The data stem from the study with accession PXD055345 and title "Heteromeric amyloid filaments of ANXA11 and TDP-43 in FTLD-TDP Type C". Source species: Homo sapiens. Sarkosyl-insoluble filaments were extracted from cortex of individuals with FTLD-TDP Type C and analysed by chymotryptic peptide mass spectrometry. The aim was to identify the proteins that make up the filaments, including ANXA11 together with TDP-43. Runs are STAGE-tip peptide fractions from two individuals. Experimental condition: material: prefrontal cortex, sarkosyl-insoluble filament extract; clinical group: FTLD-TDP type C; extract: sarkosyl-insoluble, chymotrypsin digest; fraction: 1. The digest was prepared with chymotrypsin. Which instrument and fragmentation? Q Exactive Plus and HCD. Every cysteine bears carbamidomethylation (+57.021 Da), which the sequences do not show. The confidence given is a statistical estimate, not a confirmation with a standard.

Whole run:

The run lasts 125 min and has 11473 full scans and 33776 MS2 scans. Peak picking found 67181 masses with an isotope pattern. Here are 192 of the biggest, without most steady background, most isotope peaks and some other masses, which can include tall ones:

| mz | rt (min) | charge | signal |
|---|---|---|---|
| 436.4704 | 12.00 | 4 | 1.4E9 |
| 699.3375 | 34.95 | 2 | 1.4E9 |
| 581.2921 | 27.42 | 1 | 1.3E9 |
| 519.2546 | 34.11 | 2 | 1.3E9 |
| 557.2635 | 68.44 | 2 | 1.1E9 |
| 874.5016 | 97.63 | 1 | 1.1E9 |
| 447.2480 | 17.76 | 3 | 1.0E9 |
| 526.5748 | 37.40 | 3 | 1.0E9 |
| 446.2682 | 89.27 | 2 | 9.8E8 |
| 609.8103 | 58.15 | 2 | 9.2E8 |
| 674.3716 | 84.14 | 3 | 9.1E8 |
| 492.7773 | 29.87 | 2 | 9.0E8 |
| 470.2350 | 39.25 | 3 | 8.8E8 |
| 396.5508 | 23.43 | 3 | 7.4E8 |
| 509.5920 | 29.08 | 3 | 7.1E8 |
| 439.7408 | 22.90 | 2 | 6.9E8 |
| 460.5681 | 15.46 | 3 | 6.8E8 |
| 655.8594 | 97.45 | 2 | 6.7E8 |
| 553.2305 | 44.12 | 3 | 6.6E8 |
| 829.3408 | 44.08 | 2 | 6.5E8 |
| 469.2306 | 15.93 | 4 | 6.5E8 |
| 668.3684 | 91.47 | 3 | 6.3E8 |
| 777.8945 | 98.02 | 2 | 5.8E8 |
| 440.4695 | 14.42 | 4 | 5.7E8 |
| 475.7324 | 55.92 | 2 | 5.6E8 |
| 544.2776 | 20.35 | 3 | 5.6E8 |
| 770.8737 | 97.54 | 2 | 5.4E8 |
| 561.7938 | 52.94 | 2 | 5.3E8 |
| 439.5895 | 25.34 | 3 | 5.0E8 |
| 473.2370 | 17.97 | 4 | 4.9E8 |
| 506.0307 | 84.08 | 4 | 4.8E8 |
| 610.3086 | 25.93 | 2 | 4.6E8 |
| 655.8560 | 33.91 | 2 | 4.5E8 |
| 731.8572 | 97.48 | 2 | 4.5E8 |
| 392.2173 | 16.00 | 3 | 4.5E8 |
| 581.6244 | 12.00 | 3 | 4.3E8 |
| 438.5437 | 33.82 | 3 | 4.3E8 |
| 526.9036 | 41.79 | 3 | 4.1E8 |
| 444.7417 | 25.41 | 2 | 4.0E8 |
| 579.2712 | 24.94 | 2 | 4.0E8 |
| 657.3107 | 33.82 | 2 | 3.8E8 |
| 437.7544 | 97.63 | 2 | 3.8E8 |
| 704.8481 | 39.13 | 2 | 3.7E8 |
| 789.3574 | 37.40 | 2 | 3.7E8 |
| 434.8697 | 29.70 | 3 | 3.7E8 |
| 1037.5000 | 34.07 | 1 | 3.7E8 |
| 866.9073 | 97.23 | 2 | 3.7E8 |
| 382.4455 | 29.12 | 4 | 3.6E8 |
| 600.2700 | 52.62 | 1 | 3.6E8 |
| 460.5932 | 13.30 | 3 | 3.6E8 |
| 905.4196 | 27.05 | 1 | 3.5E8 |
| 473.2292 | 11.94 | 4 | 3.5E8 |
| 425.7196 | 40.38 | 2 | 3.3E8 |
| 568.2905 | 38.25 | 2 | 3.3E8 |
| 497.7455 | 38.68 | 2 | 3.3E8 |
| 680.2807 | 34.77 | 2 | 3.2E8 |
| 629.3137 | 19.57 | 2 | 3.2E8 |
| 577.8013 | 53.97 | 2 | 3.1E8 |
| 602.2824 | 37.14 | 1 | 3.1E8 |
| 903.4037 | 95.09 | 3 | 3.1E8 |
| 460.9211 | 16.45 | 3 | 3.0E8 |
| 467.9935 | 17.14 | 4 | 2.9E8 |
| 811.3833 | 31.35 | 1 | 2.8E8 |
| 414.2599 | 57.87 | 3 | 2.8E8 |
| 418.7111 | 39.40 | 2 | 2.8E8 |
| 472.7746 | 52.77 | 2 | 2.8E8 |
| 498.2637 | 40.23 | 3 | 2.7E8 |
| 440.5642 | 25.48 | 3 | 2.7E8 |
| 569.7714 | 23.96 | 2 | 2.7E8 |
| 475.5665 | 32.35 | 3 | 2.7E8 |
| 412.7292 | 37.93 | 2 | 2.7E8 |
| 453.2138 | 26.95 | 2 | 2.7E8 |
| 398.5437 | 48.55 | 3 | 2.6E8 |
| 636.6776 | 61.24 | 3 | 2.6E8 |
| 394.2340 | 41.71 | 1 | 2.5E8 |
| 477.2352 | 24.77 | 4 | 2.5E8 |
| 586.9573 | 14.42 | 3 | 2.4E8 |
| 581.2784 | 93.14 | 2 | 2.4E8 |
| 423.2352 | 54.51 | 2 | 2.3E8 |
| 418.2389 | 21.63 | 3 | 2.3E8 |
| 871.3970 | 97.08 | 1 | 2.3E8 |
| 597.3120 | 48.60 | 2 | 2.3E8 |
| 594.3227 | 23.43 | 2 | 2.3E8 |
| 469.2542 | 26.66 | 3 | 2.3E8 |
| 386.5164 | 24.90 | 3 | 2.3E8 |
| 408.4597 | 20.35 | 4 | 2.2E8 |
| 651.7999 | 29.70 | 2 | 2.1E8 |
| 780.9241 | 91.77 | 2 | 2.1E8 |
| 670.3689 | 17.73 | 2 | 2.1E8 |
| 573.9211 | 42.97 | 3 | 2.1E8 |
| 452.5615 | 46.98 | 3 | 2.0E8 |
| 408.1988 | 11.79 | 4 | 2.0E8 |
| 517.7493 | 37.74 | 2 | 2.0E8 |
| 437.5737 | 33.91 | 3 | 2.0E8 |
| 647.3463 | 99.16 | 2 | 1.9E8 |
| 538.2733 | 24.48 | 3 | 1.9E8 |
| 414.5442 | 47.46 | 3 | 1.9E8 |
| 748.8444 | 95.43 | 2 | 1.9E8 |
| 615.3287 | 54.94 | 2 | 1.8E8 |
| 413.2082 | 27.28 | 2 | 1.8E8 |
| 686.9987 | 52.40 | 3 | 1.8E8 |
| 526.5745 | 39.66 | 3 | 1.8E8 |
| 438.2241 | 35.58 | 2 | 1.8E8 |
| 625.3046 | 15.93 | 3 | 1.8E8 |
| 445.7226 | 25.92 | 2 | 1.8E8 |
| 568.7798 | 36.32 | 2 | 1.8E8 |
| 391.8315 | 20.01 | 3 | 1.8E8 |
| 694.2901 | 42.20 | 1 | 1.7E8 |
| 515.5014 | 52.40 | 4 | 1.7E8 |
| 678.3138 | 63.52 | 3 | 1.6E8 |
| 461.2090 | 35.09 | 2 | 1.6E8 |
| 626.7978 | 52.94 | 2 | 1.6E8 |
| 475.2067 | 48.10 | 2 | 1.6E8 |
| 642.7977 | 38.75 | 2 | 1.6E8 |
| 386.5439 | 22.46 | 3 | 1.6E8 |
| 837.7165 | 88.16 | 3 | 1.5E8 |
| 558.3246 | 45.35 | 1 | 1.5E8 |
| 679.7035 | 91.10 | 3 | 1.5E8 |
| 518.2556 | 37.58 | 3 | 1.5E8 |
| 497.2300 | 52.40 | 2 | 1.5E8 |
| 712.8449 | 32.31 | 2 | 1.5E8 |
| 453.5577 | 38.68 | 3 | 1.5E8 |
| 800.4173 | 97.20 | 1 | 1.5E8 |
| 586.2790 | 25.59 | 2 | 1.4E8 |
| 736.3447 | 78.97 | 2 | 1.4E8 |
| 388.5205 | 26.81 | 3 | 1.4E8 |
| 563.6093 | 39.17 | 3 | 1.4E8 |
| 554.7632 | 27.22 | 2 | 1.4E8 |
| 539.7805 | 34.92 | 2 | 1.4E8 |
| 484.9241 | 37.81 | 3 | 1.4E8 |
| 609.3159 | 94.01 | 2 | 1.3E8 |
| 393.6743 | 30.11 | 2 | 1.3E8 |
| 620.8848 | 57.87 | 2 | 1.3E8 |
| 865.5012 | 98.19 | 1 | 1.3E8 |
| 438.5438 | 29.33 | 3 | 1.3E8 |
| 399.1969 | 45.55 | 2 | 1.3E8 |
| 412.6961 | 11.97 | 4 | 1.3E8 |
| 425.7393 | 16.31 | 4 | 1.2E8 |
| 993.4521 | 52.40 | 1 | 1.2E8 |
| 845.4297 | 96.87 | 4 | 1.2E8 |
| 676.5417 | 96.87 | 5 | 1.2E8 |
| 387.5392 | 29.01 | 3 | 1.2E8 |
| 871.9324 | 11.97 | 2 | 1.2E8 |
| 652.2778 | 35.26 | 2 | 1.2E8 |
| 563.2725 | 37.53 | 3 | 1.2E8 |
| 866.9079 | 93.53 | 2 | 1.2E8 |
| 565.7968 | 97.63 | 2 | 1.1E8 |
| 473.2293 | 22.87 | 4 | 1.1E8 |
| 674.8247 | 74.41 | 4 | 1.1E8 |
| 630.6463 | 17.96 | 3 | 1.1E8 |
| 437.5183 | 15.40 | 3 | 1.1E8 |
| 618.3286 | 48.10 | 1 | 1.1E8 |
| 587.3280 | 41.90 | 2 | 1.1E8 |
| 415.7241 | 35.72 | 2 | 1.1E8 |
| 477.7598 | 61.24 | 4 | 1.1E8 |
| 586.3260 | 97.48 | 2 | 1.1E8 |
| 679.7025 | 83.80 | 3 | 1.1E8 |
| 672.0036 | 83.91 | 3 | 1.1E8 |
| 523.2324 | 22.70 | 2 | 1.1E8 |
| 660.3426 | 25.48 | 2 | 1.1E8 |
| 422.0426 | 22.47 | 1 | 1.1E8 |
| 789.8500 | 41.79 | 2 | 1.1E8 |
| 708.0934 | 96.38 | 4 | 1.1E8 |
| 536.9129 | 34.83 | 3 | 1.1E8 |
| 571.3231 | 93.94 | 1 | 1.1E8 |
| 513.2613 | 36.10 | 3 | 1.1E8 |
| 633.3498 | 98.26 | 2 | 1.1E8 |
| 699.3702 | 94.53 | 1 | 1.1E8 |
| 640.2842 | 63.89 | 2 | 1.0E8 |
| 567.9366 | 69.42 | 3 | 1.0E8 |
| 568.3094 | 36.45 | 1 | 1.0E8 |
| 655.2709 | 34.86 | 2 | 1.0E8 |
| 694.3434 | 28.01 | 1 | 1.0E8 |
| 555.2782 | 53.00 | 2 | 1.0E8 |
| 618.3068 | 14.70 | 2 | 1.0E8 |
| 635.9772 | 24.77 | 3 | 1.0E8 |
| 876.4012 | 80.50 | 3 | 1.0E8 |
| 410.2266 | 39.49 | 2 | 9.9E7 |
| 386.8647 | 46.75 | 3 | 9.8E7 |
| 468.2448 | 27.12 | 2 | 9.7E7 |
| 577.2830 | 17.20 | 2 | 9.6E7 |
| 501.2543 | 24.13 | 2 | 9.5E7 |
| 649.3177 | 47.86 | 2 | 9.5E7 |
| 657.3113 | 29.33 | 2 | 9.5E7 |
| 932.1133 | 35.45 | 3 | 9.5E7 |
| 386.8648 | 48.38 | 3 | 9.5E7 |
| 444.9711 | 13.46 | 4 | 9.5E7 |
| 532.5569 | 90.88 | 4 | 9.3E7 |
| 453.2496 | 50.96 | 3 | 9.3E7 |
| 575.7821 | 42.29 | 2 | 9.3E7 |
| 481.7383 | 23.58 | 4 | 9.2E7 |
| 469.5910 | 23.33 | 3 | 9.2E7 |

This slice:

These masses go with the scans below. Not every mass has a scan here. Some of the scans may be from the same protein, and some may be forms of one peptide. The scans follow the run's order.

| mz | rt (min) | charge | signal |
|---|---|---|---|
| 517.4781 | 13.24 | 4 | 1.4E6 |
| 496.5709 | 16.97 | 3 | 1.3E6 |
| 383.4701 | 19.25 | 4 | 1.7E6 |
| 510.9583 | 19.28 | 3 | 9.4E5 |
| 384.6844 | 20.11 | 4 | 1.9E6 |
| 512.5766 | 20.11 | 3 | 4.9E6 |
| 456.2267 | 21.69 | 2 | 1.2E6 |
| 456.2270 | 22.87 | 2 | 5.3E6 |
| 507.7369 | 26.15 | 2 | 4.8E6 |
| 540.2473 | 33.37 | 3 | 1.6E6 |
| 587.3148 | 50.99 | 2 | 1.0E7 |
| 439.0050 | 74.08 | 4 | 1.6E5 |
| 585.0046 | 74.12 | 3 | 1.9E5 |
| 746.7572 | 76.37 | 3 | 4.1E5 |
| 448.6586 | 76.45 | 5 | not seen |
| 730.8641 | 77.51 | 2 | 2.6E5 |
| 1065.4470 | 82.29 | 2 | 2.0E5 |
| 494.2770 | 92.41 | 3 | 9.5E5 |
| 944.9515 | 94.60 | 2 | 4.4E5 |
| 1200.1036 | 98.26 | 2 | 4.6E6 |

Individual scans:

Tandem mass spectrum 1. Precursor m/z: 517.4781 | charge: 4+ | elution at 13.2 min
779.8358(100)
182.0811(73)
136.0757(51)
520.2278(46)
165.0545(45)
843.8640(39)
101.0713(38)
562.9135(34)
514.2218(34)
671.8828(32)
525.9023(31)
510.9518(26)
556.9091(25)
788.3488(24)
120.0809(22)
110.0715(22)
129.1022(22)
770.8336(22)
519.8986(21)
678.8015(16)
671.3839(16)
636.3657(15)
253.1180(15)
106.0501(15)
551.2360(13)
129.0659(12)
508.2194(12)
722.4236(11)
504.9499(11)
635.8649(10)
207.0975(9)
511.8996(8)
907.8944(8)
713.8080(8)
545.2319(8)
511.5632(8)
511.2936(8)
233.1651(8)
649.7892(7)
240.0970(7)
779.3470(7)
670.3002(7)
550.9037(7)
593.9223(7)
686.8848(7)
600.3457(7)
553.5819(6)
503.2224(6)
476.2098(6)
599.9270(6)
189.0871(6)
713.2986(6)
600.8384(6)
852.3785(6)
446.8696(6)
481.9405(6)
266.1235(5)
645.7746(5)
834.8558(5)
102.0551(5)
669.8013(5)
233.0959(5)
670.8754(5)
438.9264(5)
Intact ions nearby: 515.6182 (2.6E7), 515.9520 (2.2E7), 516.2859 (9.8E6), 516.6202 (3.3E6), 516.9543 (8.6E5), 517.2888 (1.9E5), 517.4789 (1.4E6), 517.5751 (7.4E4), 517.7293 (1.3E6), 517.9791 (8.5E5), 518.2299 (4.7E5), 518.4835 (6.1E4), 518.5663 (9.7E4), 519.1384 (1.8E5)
Top hit: EMQSRHGARTSDSDQQAY
Confidence: good
Peaks accounted for:
- immonium Q, 101.0713
- a1, 102.0551
- immonium H, 110.0715
- GA internal, 129.0659
- immonium Y, 136.0757
- y1, 182.0811
- TS internal, 189.0871
- a2, 233.0959
- y2, 253.1180
- HGA internal, 266.1235
- b14^3, 520.2278
- b15^3, 562.9135
- y12^2, 649.7892
- b12-18^2, 669.8013
- b12-17^2, 670.3002
- b12^2, 678.8015
- b13-17^2, 713.8080
- b14-18^2, 770.8336
- b14^2, 779.8358
- b15-18^2, 834.8558
- b15^2, 843.8640
- b16^2, 907.8944

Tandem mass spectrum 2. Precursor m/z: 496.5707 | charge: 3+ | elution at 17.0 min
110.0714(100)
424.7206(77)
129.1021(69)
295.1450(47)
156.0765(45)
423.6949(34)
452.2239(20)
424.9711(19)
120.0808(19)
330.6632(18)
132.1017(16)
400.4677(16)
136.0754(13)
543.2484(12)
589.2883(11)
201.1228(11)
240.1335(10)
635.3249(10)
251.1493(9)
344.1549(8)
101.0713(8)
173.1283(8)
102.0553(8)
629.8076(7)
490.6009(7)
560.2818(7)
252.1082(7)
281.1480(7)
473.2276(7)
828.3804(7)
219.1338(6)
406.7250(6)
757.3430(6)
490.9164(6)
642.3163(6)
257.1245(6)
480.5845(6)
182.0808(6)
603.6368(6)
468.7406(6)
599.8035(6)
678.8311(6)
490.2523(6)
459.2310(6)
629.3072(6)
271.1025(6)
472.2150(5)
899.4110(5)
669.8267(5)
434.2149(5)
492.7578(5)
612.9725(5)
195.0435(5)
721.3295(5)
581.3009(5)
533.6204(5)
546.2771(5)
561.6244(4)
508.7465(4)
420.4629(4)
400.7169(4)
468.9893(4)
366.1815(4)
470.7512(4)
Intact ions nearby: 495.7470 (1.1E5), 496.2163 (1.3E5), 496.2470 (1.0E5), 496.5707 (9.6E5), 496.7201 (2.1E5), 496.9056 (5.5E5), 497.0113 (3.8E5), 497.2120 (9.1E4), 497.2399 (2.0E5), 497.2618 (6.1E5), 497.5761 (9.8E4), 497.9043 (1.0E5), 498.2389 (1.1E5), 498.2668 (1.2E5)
Top hit: HNSLHAADVAQSTH
Confidence: firm
Peaks accounted for:
- immonium Q, 101.0713
- immonium H, 110.0714
- y1, 156.0765
- SL-28 internal, 173.1283
- SL internal, 201.1228
- LH internal, 251.1493
- b2, 252.1082
- y2, 257.1245
- b5^2, 295.1450
- b6^2, 330.6632
- y3, 344.1549
- b7^2, 366.1815
- b8^2, 423.6949
- b4-18, 434.2149
- b4, 452.2239
- y4, 472.2150
- b9^2, 473.2276
- b10^2, 508.7465
- y5, 543.2484
- b5, 589.2883
- y6, 642.3163
- y7, 757.3430
- y8, 828.3804
- y9, 899.4110

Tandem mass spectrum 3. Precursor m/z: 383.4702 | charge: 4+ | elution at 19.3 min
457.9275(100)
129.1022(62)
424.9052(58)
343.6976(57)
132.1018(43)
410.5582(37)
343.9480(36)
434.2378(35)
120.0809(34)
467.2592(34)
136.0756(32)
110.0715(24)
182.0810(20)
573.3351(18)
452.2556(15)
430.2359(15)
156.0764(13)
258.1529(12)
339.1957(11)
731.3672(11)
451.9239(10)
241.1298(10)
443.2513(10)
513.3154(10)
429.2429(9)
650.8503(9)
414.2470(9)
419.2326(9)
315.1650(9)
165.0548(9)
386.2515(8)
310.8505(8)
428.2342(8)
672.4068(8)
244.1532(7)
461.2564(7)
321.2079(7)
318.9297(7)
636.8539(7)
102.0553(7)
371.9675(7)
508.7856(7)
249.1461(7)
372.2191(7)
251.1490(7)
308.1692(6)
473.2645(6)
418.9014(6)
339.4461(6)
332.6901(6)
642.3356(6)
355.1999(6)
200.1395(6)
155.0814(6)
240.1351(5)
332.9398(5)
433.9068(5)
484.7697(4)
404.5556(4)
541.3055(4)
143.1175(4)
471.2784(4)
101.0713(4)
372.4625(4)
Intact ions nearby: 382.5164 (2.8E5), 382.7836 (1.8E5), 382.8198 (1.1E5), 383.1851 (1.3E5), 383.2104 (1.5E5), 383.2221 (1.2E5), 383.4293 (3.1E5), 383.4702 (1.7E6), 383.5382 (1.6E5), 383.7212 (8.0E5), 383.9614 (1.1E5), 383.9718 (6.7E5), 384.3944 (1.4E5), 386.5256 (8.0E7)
Top hit: TRKESEKVDRAVL
Confidence: firm
Peaks accounted for:
- immonium E, 102.0553
- y1, 132.1018
- b2-17, 241.1298
- b4-18^2, 249.1461
- b2, 258.1529
- b3, 386.2515
- b10^3, 410.5582
- RKE internal, 414.2470
- b7^2, 430.2359
- b11^3, 434.2378
- b12^3, 467.2592
- y9^2, 508.7856
- y5, 573.3351
- b11-17^2, 642.3356
- b11^2, 650.8503
- y6, 672.4068
- b6, 731.3672

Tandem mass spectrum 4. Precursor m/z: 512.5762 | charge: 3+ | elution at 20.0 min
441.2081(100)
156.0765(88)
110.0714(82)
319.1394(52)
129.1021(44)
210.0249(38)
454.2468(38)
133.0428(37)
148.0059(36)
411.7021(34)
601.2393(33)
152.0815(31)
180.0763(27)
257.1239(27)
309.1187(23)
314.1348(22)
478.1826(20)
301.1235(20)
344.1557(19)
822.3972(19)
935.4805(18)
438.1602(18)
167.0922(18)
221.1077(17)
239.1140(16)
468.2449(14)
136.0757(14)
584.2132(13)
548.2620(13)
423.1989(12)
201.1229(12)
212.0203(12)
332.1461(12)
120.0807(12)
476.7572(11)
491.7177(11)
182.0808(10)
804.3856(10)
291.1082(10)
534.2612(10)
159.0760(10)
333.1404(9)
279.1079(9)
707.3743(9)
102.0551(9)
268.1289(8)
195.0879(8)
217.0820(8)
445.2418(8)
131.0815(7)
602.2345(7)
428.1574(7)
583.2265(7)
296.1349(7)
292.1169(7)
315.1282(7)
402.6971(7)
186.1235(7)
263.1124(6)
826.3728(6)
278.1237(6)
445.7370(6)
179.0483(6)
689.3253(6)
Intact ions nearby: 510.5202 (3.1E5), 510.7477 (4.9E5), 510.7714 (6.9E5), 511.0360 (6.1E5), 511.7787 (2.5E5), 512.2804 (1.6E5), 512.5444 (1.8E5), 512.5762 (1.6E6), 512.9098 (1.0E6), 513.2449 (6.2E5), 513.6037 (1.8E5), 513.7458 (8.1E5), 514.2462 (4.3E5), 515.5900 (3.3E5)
Top hit: TGKKYEDICPSTH
Confidence: firm
Peaks accounted for:
- immonium E, 102.0551
- immonium H, 110.0714
- a2, 131.0815
- immonium C(cam), 133.0428
- immonium Y, 136.0757
- y1, 156.0765
- b2, 159.0760
- GK internal, 186.1235
- y4^2, 221.1077
- y2-18, 239.1140
- y2, 257.1239
- y5-18^2, 292.1169
- y5^2, 301.1235
- y3, 344.1557
- b7-18^2, 402.6971
- b7^2, 411.7021
- y4-18, 423.1989
- y4, 441.2081
- b8^2, 468.2449
- b9^2, 548.2620
- y5-18, 583.2265
- y5, 601.2393
- y11^2, 689.3253
- b6, 707.3743
- b7-18, 804.3856
- b7, 822.3972
- b8, 935.4805

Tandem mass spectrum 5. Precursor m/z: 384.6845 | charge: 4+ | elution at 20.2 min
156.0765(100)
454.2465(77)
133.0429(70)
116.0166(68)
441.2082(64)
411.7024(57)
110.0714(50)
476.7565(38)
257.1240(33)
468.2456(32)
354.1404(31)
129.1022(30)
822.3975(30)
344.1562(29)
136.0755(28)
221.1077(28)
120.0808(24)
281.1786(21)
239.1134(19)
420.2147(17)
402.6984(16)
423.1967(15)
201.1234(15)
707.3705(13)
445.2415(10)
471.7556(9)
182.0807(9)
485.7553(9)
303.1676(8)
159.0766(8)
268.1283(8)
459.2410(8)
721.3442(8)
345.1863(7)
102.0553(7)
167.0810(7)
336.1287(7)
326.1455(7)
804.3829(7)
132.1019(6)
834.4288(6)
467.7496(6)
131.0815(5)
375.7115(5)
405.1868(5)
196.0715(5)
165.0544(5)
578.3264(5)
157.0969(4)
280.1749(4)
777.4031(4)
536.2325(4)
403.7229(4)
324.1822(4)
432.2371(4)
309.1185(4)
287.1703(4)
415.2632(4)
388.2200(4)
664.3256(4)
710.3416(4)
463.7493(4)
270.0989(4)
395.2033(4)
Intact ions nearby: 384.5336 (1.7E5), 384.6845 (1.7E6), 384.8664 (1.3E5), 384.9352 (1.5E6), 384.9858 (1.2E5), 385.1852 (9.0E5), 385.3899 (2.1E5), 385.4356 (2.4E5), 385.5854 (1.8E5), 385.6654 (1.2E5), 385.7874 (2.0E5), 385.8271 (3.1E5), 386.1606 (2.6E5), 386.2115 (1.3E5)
Same neutral mass as scan 4, in a different charge state and at about the same time. The peaks in common include that scan's b7, b7^2, b8^2, y1, y2, y3, y4 and y4^2.
Top hit: TGKKYEDICPSTH
Confidence: firm
Peaks accounted for:
- immonium E, 102.0553
- immonium H, 110.0714
- a2, 131.0815
- immonium C(cam), 133.0429
- immonium Y, 136.0755
- y1, 156.0765
- b2, 159.0766
- y4^2, 221.1077
- y2-18, 239.1134
- y2, 257.1240
- b3, 287.1703
- y3-18, 326.1455
- y3, 344.1562
- b6-18^2, 345.1863
- b7-18^2, 402.6984
- b7^2, 411.7024
- b4, 415.2632
- y4-18, 423.1967
- y4, 441.2082
- b8-18^2, 459.2410
- b8^2, 468.2456
- KYED internal, 536.2325
- b5, 578.3264
- b6, 707.3705
- b7-18, 804.3829
- b7, 822.3975

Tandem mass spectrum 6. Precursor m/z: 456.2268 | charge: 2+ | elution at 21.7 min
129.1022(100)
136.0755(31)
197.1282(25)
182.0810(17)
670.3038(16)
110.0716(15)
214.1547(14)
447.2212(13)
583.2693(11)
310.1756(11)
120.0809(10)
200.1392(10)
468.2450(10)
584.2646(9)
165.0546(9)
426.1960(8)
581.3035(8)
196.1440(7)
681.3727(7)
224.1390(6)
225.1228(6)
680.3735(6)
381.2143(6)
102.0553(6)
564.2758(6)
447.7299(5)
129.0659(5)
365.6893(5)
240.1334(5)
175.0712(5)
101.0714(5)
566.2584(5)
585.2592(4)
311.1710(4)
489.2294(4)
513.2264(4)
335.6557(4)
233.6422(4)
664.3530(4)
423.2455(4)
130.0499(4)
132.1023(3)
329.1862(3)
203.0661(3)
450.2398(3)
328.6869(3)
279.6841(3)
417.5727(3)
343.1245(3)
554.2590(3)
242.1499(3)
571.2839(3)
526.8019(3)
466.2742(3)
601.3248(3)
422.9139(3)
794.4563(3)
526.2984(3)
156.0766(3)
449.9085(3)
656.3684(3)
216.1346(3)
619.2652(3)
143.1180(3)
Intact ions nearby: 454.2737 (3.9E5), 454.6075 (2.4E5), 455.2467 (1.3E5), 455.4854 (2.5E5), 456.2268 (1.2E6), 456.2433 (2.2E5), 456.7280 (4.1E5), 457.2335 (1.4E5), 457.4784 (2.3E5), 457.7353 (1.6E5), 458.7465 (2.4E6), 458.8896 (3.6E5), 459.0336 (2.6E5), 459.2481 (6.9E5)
Top hit: QLSDSAKY
Confidence: firm
Peaks accounted for:
- a1, 101.0714
- immonium Y, 136.0755
- y1, 182.0810
- a2, 214.1547
- b2-18, 224.1390
- b2-17, 225.1228
- b2, 242.1499
- y2, 310.1756
- b3-18, 311.1710
- y6^2, 335.6557
- b7^2, 365.6893
- y3, 381.2143
- b4-18, 426.1960
- precursor-18^2, 447.2212
- y4, 468.2450
- b5-18, 513.2264
- y5, 583.2693
- b6-18, 584.2646
- y6, 670.3038

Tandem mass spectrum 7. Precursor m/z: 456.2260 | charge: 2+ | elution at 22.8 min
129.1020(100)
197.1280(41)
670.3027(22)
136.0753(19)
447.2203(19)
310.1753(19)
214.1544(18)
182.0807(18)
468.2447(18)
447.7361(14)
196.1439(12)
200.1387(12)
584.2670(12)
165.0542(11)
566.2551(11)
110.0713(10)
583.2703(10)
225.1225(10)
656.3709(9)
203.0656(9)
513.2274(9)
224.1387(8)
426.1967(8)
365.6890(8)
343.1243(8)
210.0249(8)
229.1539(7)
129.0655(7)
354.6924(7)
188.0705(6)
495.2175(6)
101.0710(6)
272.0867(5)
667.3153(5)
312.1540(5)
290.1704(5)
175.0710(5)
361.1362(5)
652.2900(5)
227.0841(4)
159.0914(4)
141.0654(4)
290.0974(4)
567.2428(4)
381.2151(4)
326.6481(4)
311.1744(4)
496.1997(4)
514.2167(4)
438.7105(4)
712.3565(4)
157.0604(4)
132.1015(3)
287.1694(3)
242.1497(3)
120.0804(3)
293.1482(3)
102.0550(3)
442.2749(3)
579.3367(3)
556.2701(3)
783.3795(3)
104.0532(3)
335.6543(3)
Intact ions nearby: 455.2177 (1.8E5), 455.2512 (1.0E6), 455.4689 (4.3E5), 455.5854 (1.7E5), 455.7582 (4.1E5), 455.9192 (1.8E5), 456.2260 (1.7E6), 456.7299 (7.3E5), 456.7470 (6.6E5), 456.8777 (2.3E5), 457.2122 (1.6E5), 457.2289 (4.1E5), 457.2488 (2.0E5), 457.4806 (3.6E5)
The same precursor as scan 6. Shared peaks include scan 6's b7^2, y1, y2, y3, y4, y5, y6 and y6^2.
Top hit: QLSDSAKY
Confidence: firm
Peaks accounted for:
- a1, 101.0710
- immonium Y, 136.0753
- SD-28 internal, 175.0710
- y1, 182.0807
- AK internal, 200.1387
- SD internal, 203.0656
- a2, 214.1544
- b2-18, 224.1387
- b2-17, 225.1225
- b2, 242.1497
- SDS-18 internal, 272.0867
- SAK internal, 287.1694
- SDS internal, 290.0974
- y2-17, 293.1482
- y2, 310.1753
- b3-18, 311.1744
- b3-17, 312.1540
- y6-18^2, 326.6481
- y6^2, 335.6543
- SDSA internal, 361.1362
- b7^2, 365.6890
- y3, 381.2151
- b4-18, 426.1967
- precursor-18^2, 447.2203
- y4, 468.2447
- b5-18, 513.2274
- b5-17, 514.2167
- y5, 583.2703
- b6-18, 584.2670
- y6-18, 652.2900
- y6, 670.3027
- b7-18, 712.3565
- y7, 783.3795

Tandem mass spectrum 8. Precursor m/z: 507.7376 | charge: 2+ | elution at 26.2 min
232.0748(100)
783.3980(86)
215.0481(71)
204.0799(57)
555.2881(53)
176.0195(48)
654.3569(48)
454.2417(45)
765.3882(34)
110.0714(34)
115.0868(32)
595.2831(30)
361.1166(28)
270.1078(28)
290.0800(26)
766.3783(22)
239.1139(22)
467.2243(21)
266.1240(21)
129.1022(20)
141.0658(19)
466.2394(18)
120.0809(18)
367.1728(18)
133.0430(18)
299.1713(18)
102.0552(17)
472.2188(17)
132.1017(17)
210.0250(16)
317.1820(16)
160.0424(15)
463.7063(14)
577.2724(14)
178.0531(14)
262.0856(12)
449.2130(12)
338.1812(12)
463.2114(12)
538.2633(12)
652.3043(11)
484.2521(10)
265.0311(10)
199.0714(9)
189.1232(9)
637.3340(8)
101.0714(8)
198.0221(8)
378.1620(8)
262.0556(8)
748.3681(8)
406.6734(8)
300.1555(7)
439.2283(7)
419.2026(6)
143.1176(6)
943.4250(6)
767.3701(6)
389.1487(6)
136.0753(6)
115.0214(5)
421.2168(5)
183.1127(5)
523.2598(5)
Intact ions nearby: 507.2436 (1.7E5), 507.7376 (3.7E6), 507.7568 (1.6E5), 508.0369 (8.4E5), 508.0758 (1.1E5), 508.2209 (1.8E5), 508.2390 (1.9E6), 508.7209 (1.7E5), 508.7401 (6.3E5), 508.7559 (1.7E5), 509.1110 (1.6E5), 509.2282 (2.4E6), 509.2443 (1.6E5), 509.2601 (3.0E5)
Top hit: ACEVTHQGL
Confidence: firm
Peaks accounted for:
- immonium Q, 101.0714
- immonium E, 102.0552
- immonium H, 110.0714
- y1, 132.1017
- immonium C(cam), 133.0430
- y2, 189.1232
- a2, 204.0799
- b2, 232.0748
- TH internal, 239.1139
- CE-28 internal, 262.0856
- HQ internal, 266.1240
- CE internal, 290.0800
- y3-18, 299.1713
- y3-17, 300.1555
- y3, 317.1820
- VTH internal, 338.1812
- b3, 361.1166
- THQ internal, 367.1728
- CEV internal, 389.1487
- y4, 454.2417
- y8-18^2, 463.2114
- y8-17^2, 463.7063
- VTHQ internal, 466.2394
- EVTH internal, 467.2243
- y8^2, 472.2188
- y5-17, 538.2633
- y5, 555.2881
- y6-17, 637.3340
- y6, 654.3569
- y7-18, 765.3882
- y7-17, 766.3783
- y7, 783.3980
- y8, 943.4250

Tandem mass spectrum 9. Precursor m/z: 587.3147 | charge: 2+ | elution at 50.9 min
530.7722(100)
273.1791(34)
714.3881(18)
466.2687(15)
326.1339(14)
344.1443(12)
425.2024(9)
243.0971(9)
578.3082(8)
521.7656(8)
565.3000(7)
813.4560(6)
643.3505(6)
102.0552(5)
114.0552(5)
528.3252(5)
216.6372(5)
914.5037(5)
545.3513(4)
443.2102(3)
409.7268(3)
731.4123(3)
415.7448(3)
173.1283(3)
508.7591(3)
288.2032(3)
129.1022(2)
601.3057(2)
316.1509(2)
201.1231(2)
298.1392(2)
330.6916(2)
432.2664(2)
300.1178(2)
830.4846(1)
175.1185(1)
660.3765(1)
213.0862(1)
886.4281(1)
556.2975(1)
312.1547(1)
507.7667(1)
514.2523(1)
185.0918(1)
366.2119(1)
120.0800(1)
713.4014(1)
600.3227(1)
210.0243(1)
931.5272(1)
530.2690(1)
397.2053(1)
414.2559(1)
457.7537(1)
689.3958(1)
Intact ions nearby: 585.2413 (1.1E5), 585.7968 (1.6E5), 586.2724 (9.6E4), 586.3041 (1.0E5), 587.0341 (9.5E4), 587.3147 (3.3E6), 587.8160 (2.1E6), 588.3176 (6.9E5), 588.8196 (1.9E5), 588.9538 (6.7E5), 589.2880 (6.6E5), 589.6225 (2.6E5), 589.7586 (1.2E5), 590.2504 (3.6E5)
Top hit: [+42.0106]-AETVADTRRL
Confidence: firm
Peaks accounted for:
- immonium E, 102.0552
- b1, 114.0552
- TV-28 internal, 173.1283
- TV internal, 201.1231
- b2, 243.0971
- y2, 288.2032
- a3, 316.1509
- b3-18, 326.1339
- y5^2, 330.6916
- b3, 344.1443
- y6^2, 366.2119
- TRR internal, 414.2559
- y7^2, 415.7448
- b4-18, 425.2024
- b4, 443.2102
- y8-17^2, 457.7537
- y8^2, 466.2687
- b5, 514.2523
- b9^2, 521.7656
- y4-17, 528.3252
- y4, 545.3513
- precursor-18^2, 578.3082
- y5-17, 643.3505
- y5, 660.3765
- y6-18, 713.4014
- y6-17, 714.3881
- y6, 731.4123
- y7-17, 813.4560
- y7, 830.4846
- b8, 886.4281
- y8-17, 914.5037
- y8, 931.5272

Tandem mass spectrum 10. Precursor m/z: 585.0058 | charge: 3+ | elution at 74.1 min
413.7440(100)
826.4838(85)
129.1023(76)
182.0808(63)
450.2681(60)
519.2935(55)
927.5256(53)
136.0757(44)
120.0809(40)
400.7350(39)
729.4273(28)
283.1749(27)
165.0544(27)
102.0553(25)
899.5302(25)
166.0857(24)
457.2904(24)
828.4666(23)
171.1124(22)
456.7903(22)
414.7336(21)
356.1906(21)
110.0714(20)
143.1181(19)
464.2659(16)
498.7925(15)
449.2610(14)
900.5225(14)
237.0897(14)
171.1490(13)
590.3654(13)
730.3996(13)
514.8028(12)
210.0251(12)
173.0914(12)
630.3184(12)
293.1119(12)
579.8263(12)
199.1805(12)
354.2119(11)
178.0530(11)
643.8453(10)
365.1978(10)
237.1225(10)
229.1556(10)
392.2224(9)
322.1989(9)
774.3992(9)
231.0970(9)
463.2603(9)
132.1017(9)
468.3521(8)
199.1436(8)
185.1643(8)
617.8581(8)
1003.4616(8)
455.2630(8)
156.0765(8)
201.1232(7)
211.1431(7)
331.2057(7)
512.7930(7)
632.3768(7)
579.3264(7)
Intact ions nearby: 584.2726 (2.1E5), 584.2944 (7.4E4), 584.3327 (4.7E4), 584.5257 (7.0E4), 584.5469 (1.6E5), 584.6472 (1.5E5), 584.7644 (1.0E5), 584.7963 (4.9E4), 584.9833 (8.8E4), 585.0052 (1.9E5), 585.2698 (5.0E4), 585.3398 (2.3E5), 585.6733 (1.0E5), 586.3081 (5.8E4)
Top hit: ERESKVVVPPLPGKAF
Confidence: firm
Peaks accounted for:
- a1, 102.0553
- immonium F, 120.0809
- y1, 166.0857
- VV-28 internal, 171.1490
- VV internal, 199.1436
- PL internal, 211.1431
- y2, 237.1225
- PGK internal, 283.1749
- PGKA internal, 354.2119
- b6-18^2, 356.1906
- b6^2, 365.1978
- y8^2, 413.7440
- b7^2, 414.7336
- b8-18^2, 455.2630
- b8^2, 464.2659
- b9^2, 512.7930
- y5, 519.2935
- precursor-17^3, 579.3264
- PPLPGK internal, 590.3654
- b11^2, 617.8581
- b5, 630.3184
- y6, 632.3768
- y7, 729.4273
- y8, 826.4838
- b7, 828.4666
- a8, 899.5302
- b8, 927.5256

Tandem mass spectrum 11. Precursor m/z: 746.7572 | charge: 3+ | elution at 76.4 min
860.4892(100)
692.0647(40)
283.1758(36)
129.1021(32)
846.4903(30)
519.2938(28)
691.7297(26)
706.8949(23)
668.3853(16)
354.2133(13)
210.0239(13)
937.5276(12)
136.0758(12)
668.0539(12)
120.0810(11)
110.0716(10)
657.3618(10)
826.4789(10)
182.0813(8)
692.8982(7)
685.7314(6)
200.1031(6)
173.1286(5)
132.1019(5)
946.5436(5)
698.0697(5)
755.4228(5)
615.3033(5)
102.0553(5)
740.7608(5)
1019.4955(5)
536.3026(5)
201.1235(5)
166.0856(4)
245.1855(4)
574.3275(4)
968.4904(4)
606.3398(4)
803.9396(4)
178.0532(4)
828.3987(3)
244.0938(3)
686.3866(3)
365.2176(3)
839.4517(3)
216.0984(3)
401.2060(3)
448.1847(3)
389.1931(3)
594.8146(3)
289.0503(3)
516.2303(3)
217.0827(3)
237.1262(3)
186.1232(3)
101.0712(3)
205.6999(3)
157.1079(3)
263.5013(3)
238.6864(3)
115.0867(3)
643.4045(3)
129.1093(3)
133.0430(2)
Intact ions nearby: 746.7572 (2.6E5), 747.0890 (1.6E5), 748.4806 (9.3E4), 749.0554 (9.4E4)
Against scan 10, this peptide measures about 485.25 Da heavier. Shared peaks include scan 10's y1, y2, y5 and y8. Shifted by that mass, divided by the ion's charge: scan 10's b7^2 to 657.3618 (b11^2 here), b8^2 to 706.8949 (b12^2 here), b9^2 to 755.4228 (b13^2 here), b11^2 to 860.4892 (b15^2 here).
Top hit: RSELERESKVVVPPLPGKAF
Confidence: good
Peaks accounted for:
- immonium E, 102.0553
- immonium F, 120.0810
- y1, 166.0856
- y2, 237.1262
- PGK internal, 283.1758
- PGKA internal, 354.2133
- y3, 365.2176
- y5, 519.2938
- b5, 615.3033
- b11^2, 657.3618
- b12^2, 706.8949
- precursor-18^3, 740.7608
- b13^2, 755.4228
- b14^2, 803.9396
- y8, 826.4789
- b15^2, 860.4892
- b17^2, 937.5276

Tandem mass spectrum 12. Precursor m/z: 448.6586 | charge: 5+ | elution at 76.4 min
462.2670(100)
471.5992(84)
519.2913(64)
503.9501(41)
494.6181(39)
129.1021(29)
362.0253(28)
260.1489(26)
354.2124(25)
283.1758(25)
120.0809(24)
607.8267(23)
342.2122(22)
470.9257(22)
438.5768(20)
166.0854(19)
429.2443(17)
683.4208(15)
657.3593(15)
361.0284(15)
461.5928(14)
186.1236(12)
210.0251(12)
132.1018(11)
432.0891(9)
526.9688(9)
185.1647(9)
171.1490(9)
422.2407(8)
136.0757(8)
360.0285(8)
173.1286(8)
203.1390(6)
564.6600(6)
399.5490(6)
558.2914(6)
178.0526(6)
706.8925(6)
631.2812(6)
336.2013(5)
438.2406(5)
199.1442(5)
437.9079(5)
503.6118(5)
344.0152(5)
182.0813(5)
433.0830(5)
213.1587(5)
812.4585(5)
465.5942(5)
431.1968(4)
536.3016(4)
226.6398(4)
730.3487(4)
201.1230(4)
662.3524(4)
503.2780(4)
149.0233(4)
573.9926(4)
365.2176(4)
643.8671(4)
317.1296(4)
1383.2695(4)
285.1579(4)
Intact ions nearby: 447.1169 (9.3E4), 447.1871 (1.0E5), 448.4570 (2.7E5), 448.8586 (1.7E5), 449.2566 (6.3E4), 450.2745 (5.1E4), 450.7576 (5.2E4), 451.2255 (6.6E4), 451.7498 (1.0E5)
Top hit: RSELERESKVVVPPLPGKAF via the M+1 peak
Confidence: firm
Peaks accounted for:
- immonium F, 120.0809
- y1, 166.0854
- y5^2, 260.1489
- PGK internal, 283.1758
- PGKA internal, 354.2124
- y3, 365.2176
- y4, 422.2407
- b11^3, 438.5768
- PPLPG internal, 462.2670
- b12^3, 471.5992
- b13^3, 503.9501
- y5, 519.2913
- b14^3, 536.3016
- b9^2, 558.2914
- b15^3, 573.9926
- b10^2, 607.8267
- b11^2, 657.3593
- b12^2, 706.8925

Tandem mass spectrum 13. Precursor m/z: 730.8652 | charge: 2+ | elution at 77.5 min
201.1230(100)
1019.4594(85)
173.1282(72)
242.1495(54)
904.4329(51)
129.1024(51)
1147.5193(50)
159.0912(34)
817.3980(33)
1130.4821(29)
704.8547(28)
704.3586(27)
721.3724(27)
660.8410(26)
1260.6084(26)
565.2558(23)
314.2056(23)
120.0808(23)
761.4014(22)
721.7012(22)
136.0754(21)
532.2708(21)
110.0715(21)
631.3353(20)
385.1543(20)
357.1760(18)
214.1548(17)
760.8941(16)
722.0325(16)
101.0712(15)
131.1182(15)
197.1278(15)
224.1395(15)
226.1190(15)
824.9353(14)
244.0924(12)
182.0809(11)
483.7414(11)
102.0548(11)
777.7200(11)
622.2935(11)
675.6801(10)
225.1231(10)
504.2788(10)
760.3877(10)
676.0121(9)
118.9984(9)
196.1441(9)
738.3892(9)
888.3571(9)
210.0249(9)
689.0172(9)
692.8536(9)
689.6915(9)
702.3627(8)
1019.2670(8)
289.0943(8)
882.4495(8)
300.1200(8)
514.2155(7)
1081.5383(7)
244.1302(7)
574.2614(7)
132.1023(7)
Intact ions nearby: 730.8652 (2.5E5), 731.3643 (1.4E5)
Top hit: SLLQDSGEVREDL
Confidence: firm
Peaks accounted for:
- immonium Q, 101.0712
- immonium E, 102.0548
- y1, 132.1023
- a2, 173.1282
- b2, 201.1230
- LQ-28 internal, 214.1548
- LQ internal, 242.1495
- QD internal, 244.0924
- b3, 314.2056
- LQD internal, 357.1760
- y4, 532.2708
- y10-18^2, 565.2558
- y10^2, 574.2614
- y11-17^2, 622.2935
- y5, 631.3353
- y6, 760.3877
- y7, 817.3980
- y8, 904.4329
- y9, 1019.4594
- y10-17, 1130.4821
- y10, 1147.5193
- y11, 1260.6084

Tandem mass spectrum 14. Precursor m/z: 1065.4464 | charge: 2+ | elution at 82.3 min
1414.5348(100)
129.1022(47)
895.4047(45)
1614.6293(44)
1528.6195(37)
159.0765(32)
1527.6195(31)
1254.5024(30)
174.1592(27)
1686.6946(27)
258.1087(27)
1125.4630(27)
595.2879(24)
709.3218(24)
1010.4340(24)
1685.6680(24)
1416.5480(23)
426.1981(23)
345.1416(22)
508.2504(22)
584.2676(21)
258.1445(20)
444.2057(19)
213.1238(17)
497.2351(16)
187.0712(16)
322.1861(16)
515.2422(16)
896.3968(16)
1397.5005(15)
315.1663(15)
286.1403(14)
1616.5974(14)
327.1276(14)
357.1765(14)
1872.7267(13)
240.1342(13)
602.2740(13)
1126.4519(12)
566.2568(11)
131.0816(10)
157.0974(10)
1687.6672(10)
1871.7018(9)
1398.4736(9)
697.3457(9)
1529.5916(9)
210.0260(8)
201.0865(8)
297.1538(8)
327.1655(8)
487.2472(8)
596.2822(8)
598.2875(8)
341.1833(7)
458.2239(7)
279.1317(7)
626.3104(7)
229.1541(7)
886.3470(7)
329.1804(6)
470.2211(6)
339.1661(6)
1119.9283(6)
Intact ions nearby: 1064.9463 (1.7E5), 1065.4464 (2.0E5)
Top hit: SAVGEASICEDDDWSGERF
Confidence: good
Peaks accounted for:
- a2, 131.0816
- b2, 159.0765
- b3-18, 240.1342
- GEA internal, 258.1087
- b3, 258.1445
- VGE internal, 286.1403
- b4-18, 297.1538
- b4, 315.1663
- y2, 322.1861
- GEAS internal, 345.1416
- AVGE internal, 357.1765
- b5-18, 426.1981
- b5, 444.2057
- a6, 487.2472
- b6-18, 497.2351
- y4, 508.2504
- b6, 515.2422
- b7-18, 584.2676
- y5, 595.2879
- b7, 602.2740
- b8-18, 697.3457
- y7, 896.3968
- y9, 1126.4519
- y11-18, 1397.5005
- y11-17, 1398.4736
- y12, 1528.6195
- y14, 1686.6946
- y16, 1872.7267

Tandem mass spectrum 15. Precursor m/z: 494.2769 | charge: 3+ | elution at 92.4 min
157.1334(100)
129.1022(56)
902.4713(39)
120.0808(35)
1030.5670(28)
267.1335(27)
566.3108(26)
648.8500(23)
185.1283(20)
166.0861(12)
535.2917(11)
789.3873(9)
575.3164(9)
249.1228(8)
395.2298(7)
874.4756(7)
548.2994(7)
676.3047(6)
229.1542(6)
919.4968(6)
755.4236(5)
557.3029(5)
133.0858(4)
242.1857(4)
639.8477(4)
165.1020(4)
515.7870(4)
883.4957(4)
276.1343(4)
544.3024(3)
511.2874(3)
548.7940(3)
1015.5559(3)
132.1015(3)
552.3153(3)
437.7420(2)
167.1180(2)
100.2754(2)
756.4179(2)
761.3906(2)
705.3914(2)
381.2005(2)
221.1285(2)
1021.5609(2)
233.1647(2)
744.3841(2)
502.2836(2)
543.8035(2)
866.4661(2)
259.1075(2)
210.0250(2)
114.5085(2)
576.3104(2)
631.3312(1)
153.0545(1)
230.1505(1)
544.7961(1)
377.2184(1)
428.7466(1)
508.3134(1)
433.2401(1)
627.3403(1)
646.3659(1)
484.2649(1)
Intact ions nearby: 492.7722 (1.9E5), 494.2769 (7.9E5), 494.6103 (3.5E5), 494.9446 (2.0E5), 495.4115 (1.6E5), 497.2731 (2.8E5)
Top hit: AIFQERDLLKTF
Confidence: firm
Peaks accounted for:
- immonium F, 120.0808
- a2, 157.1334
- y1, 166.0861
- b2-18, 167.1180
- b2, 185.1283
- KT internal, 230.1505
- LK internal, 242.1857
- y2-18, 249.1228
- y2, 267.1335
- FQ internal, 276.1343
- y3-18, 377.2184
- y3, 395.2298
- y8-18^2, 502.2836
- y4, 508.3134
- y8^2, 511.2874
- b9-17^2, 535.2917
- b9^2, 543.8035
- y9-18^2, 566.3108
- y9^2, 575.3164
- y10-18^2, 639.8477
- y10^2, 648.8500
- y11^2, 705.3914
- y8, 1021.5609

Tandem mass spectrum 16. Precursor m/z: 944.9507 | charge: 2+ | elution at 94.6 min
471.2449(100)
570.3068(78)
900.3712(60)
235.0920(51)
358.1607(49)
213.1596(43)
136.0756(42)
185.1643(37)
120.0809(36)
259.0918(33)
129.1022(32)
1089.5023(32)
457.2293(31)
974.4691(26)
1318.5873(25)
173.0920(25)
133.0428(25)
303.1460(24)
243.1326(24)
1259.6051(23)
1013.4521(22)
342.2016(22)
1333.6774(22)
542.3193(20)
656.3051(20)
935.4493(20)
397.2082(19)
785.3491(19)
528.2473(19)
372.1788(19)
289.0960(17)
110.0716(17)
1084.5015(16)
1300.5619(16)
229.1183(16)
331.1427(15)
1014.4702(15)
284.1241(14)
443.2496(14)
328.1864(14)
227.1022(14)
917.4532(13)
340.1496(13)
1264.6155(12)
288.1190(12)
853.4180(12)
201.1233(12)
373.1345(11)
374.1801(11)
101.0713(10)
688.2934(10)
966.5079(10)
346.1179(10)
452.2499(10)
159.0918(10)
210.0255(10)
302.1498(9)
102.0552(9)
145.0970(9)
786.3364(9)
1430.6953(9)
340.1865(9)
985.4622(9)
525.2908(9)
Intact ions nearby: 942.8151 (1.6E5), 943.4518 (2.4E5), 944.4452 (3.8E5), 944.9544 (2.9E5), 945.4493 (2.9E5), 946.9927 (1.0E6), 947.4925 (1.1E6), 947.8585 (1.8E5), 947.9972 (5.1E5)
Top hit: GLCQ[+0.9840]GLGIDGPSYPVAHF
Confidence: tentative
Next best: GLCQGLGIDGPSYPVAHF via the M+1 peak, speculative; VIEEVPGELMQEDLATD via the M+1 peak, speculative
Fragments explained for the leading candidate:
- immonium H, 110.0716
- immonium F, 120.0809
- immonium C(cam), 133.0428
- immonium Y, 136.0756
- y2, 303.1460
- b3, 331.1427
- y3, 374.1801
- y5, 570.3068
- b17-18^2, 853.4180
- y8, 917.4532
- y9, 974.4691
- y10, 1089.5023
- y12, 1259.6051

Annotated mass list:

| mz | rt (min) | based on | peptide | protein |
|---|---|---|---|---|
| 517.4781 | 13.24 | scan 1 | EMQSRHGARTSDSDQQAY | OPTN |
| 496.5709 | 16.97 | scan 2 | HNSLHAADVAQSTH | PDE4B (or a close relative) |
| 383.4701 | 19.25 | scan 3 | TRKESEKVDRAVL | OPTN |
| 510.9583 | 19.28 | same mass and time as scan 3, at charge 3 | TRKESEKVDRAVL | OPTN |
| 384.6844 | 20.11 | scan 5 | TGKKYEDICPSTH | EIF5A (or a close relative) |
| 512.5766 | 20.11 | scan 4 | TGKKYEDICPSTH | EIF5A (or a close relative) |
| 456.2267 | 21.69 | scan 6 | QLSDSAKY | GNA11 (or a close relative) |
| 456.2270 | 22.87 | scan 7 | QLSDSAKY | GNA11 (or a close relative) |
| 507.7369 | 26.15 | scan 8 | ACEVTHQGL | IGKC (or a close relative) |
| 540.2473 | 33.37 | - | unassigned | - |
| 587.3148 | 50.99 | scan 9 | [+42.0106]-AETVADTRRL | SNX3 |
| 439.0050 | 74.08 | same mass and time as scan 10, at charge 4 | ERESKVVVPPLPGKAF | SNX3 |
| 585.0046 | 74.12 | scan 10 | ERESKVVVPPLPGKAF | SNX3 |
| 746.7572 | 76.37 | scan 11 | RSELERESKVVVPPLPGKAF | SNX3 |
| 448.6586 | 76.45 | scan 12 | RSELERESKVVVPPLPGKAF via the M+1 peak | SNX3 |
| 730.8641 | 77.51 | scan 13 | SLLQDSGEVREDL | EIF5A |
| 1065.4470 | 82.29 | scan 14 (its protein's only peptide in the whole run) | SAVGEASICEDDDWSGERF | Immunoglobulin mu heavy chain (P0DOX6) (rests on one peptide) |
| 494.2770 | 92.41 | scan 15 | AIFQERDLLKTF | PDE4B |
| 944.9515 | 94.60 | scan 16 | GLCQ[+0.9840]GLGIDGPSYPVAHF (uncertain) | CARNS1 |
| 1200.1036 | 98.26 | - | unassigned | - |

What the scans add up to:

- Scans 1 and 3: 2 peptides of Optineurin (OPTN, Q96CV9). These scans cover residues 411-423 and 516-533 of its 577 residues.
- Scans 2 and 15: 2 peptides of 3',5'-cyclic-AMP phosphodiesterase 4B (PDE4B, Q07343). These scans cover residues 370-381 and 406-419 of its 736 residues. 1 of the peptides could also come from a close relative.
- Scans 4, 5 and 13: 2 peptides of Eukaryotic translation initiation factor 5A-1 (EIF5A, P63241). These scans cover residues 65-77 and 100-112 of its 154 residues. 1 of the peptides could also come from a close relative.
- Scans 9, 10, 11 and 12: 3 peptides of Sorting nexin-3 (SNX3, O60493). These scans cover residues 2-11 and 78-97 of its 162 residues.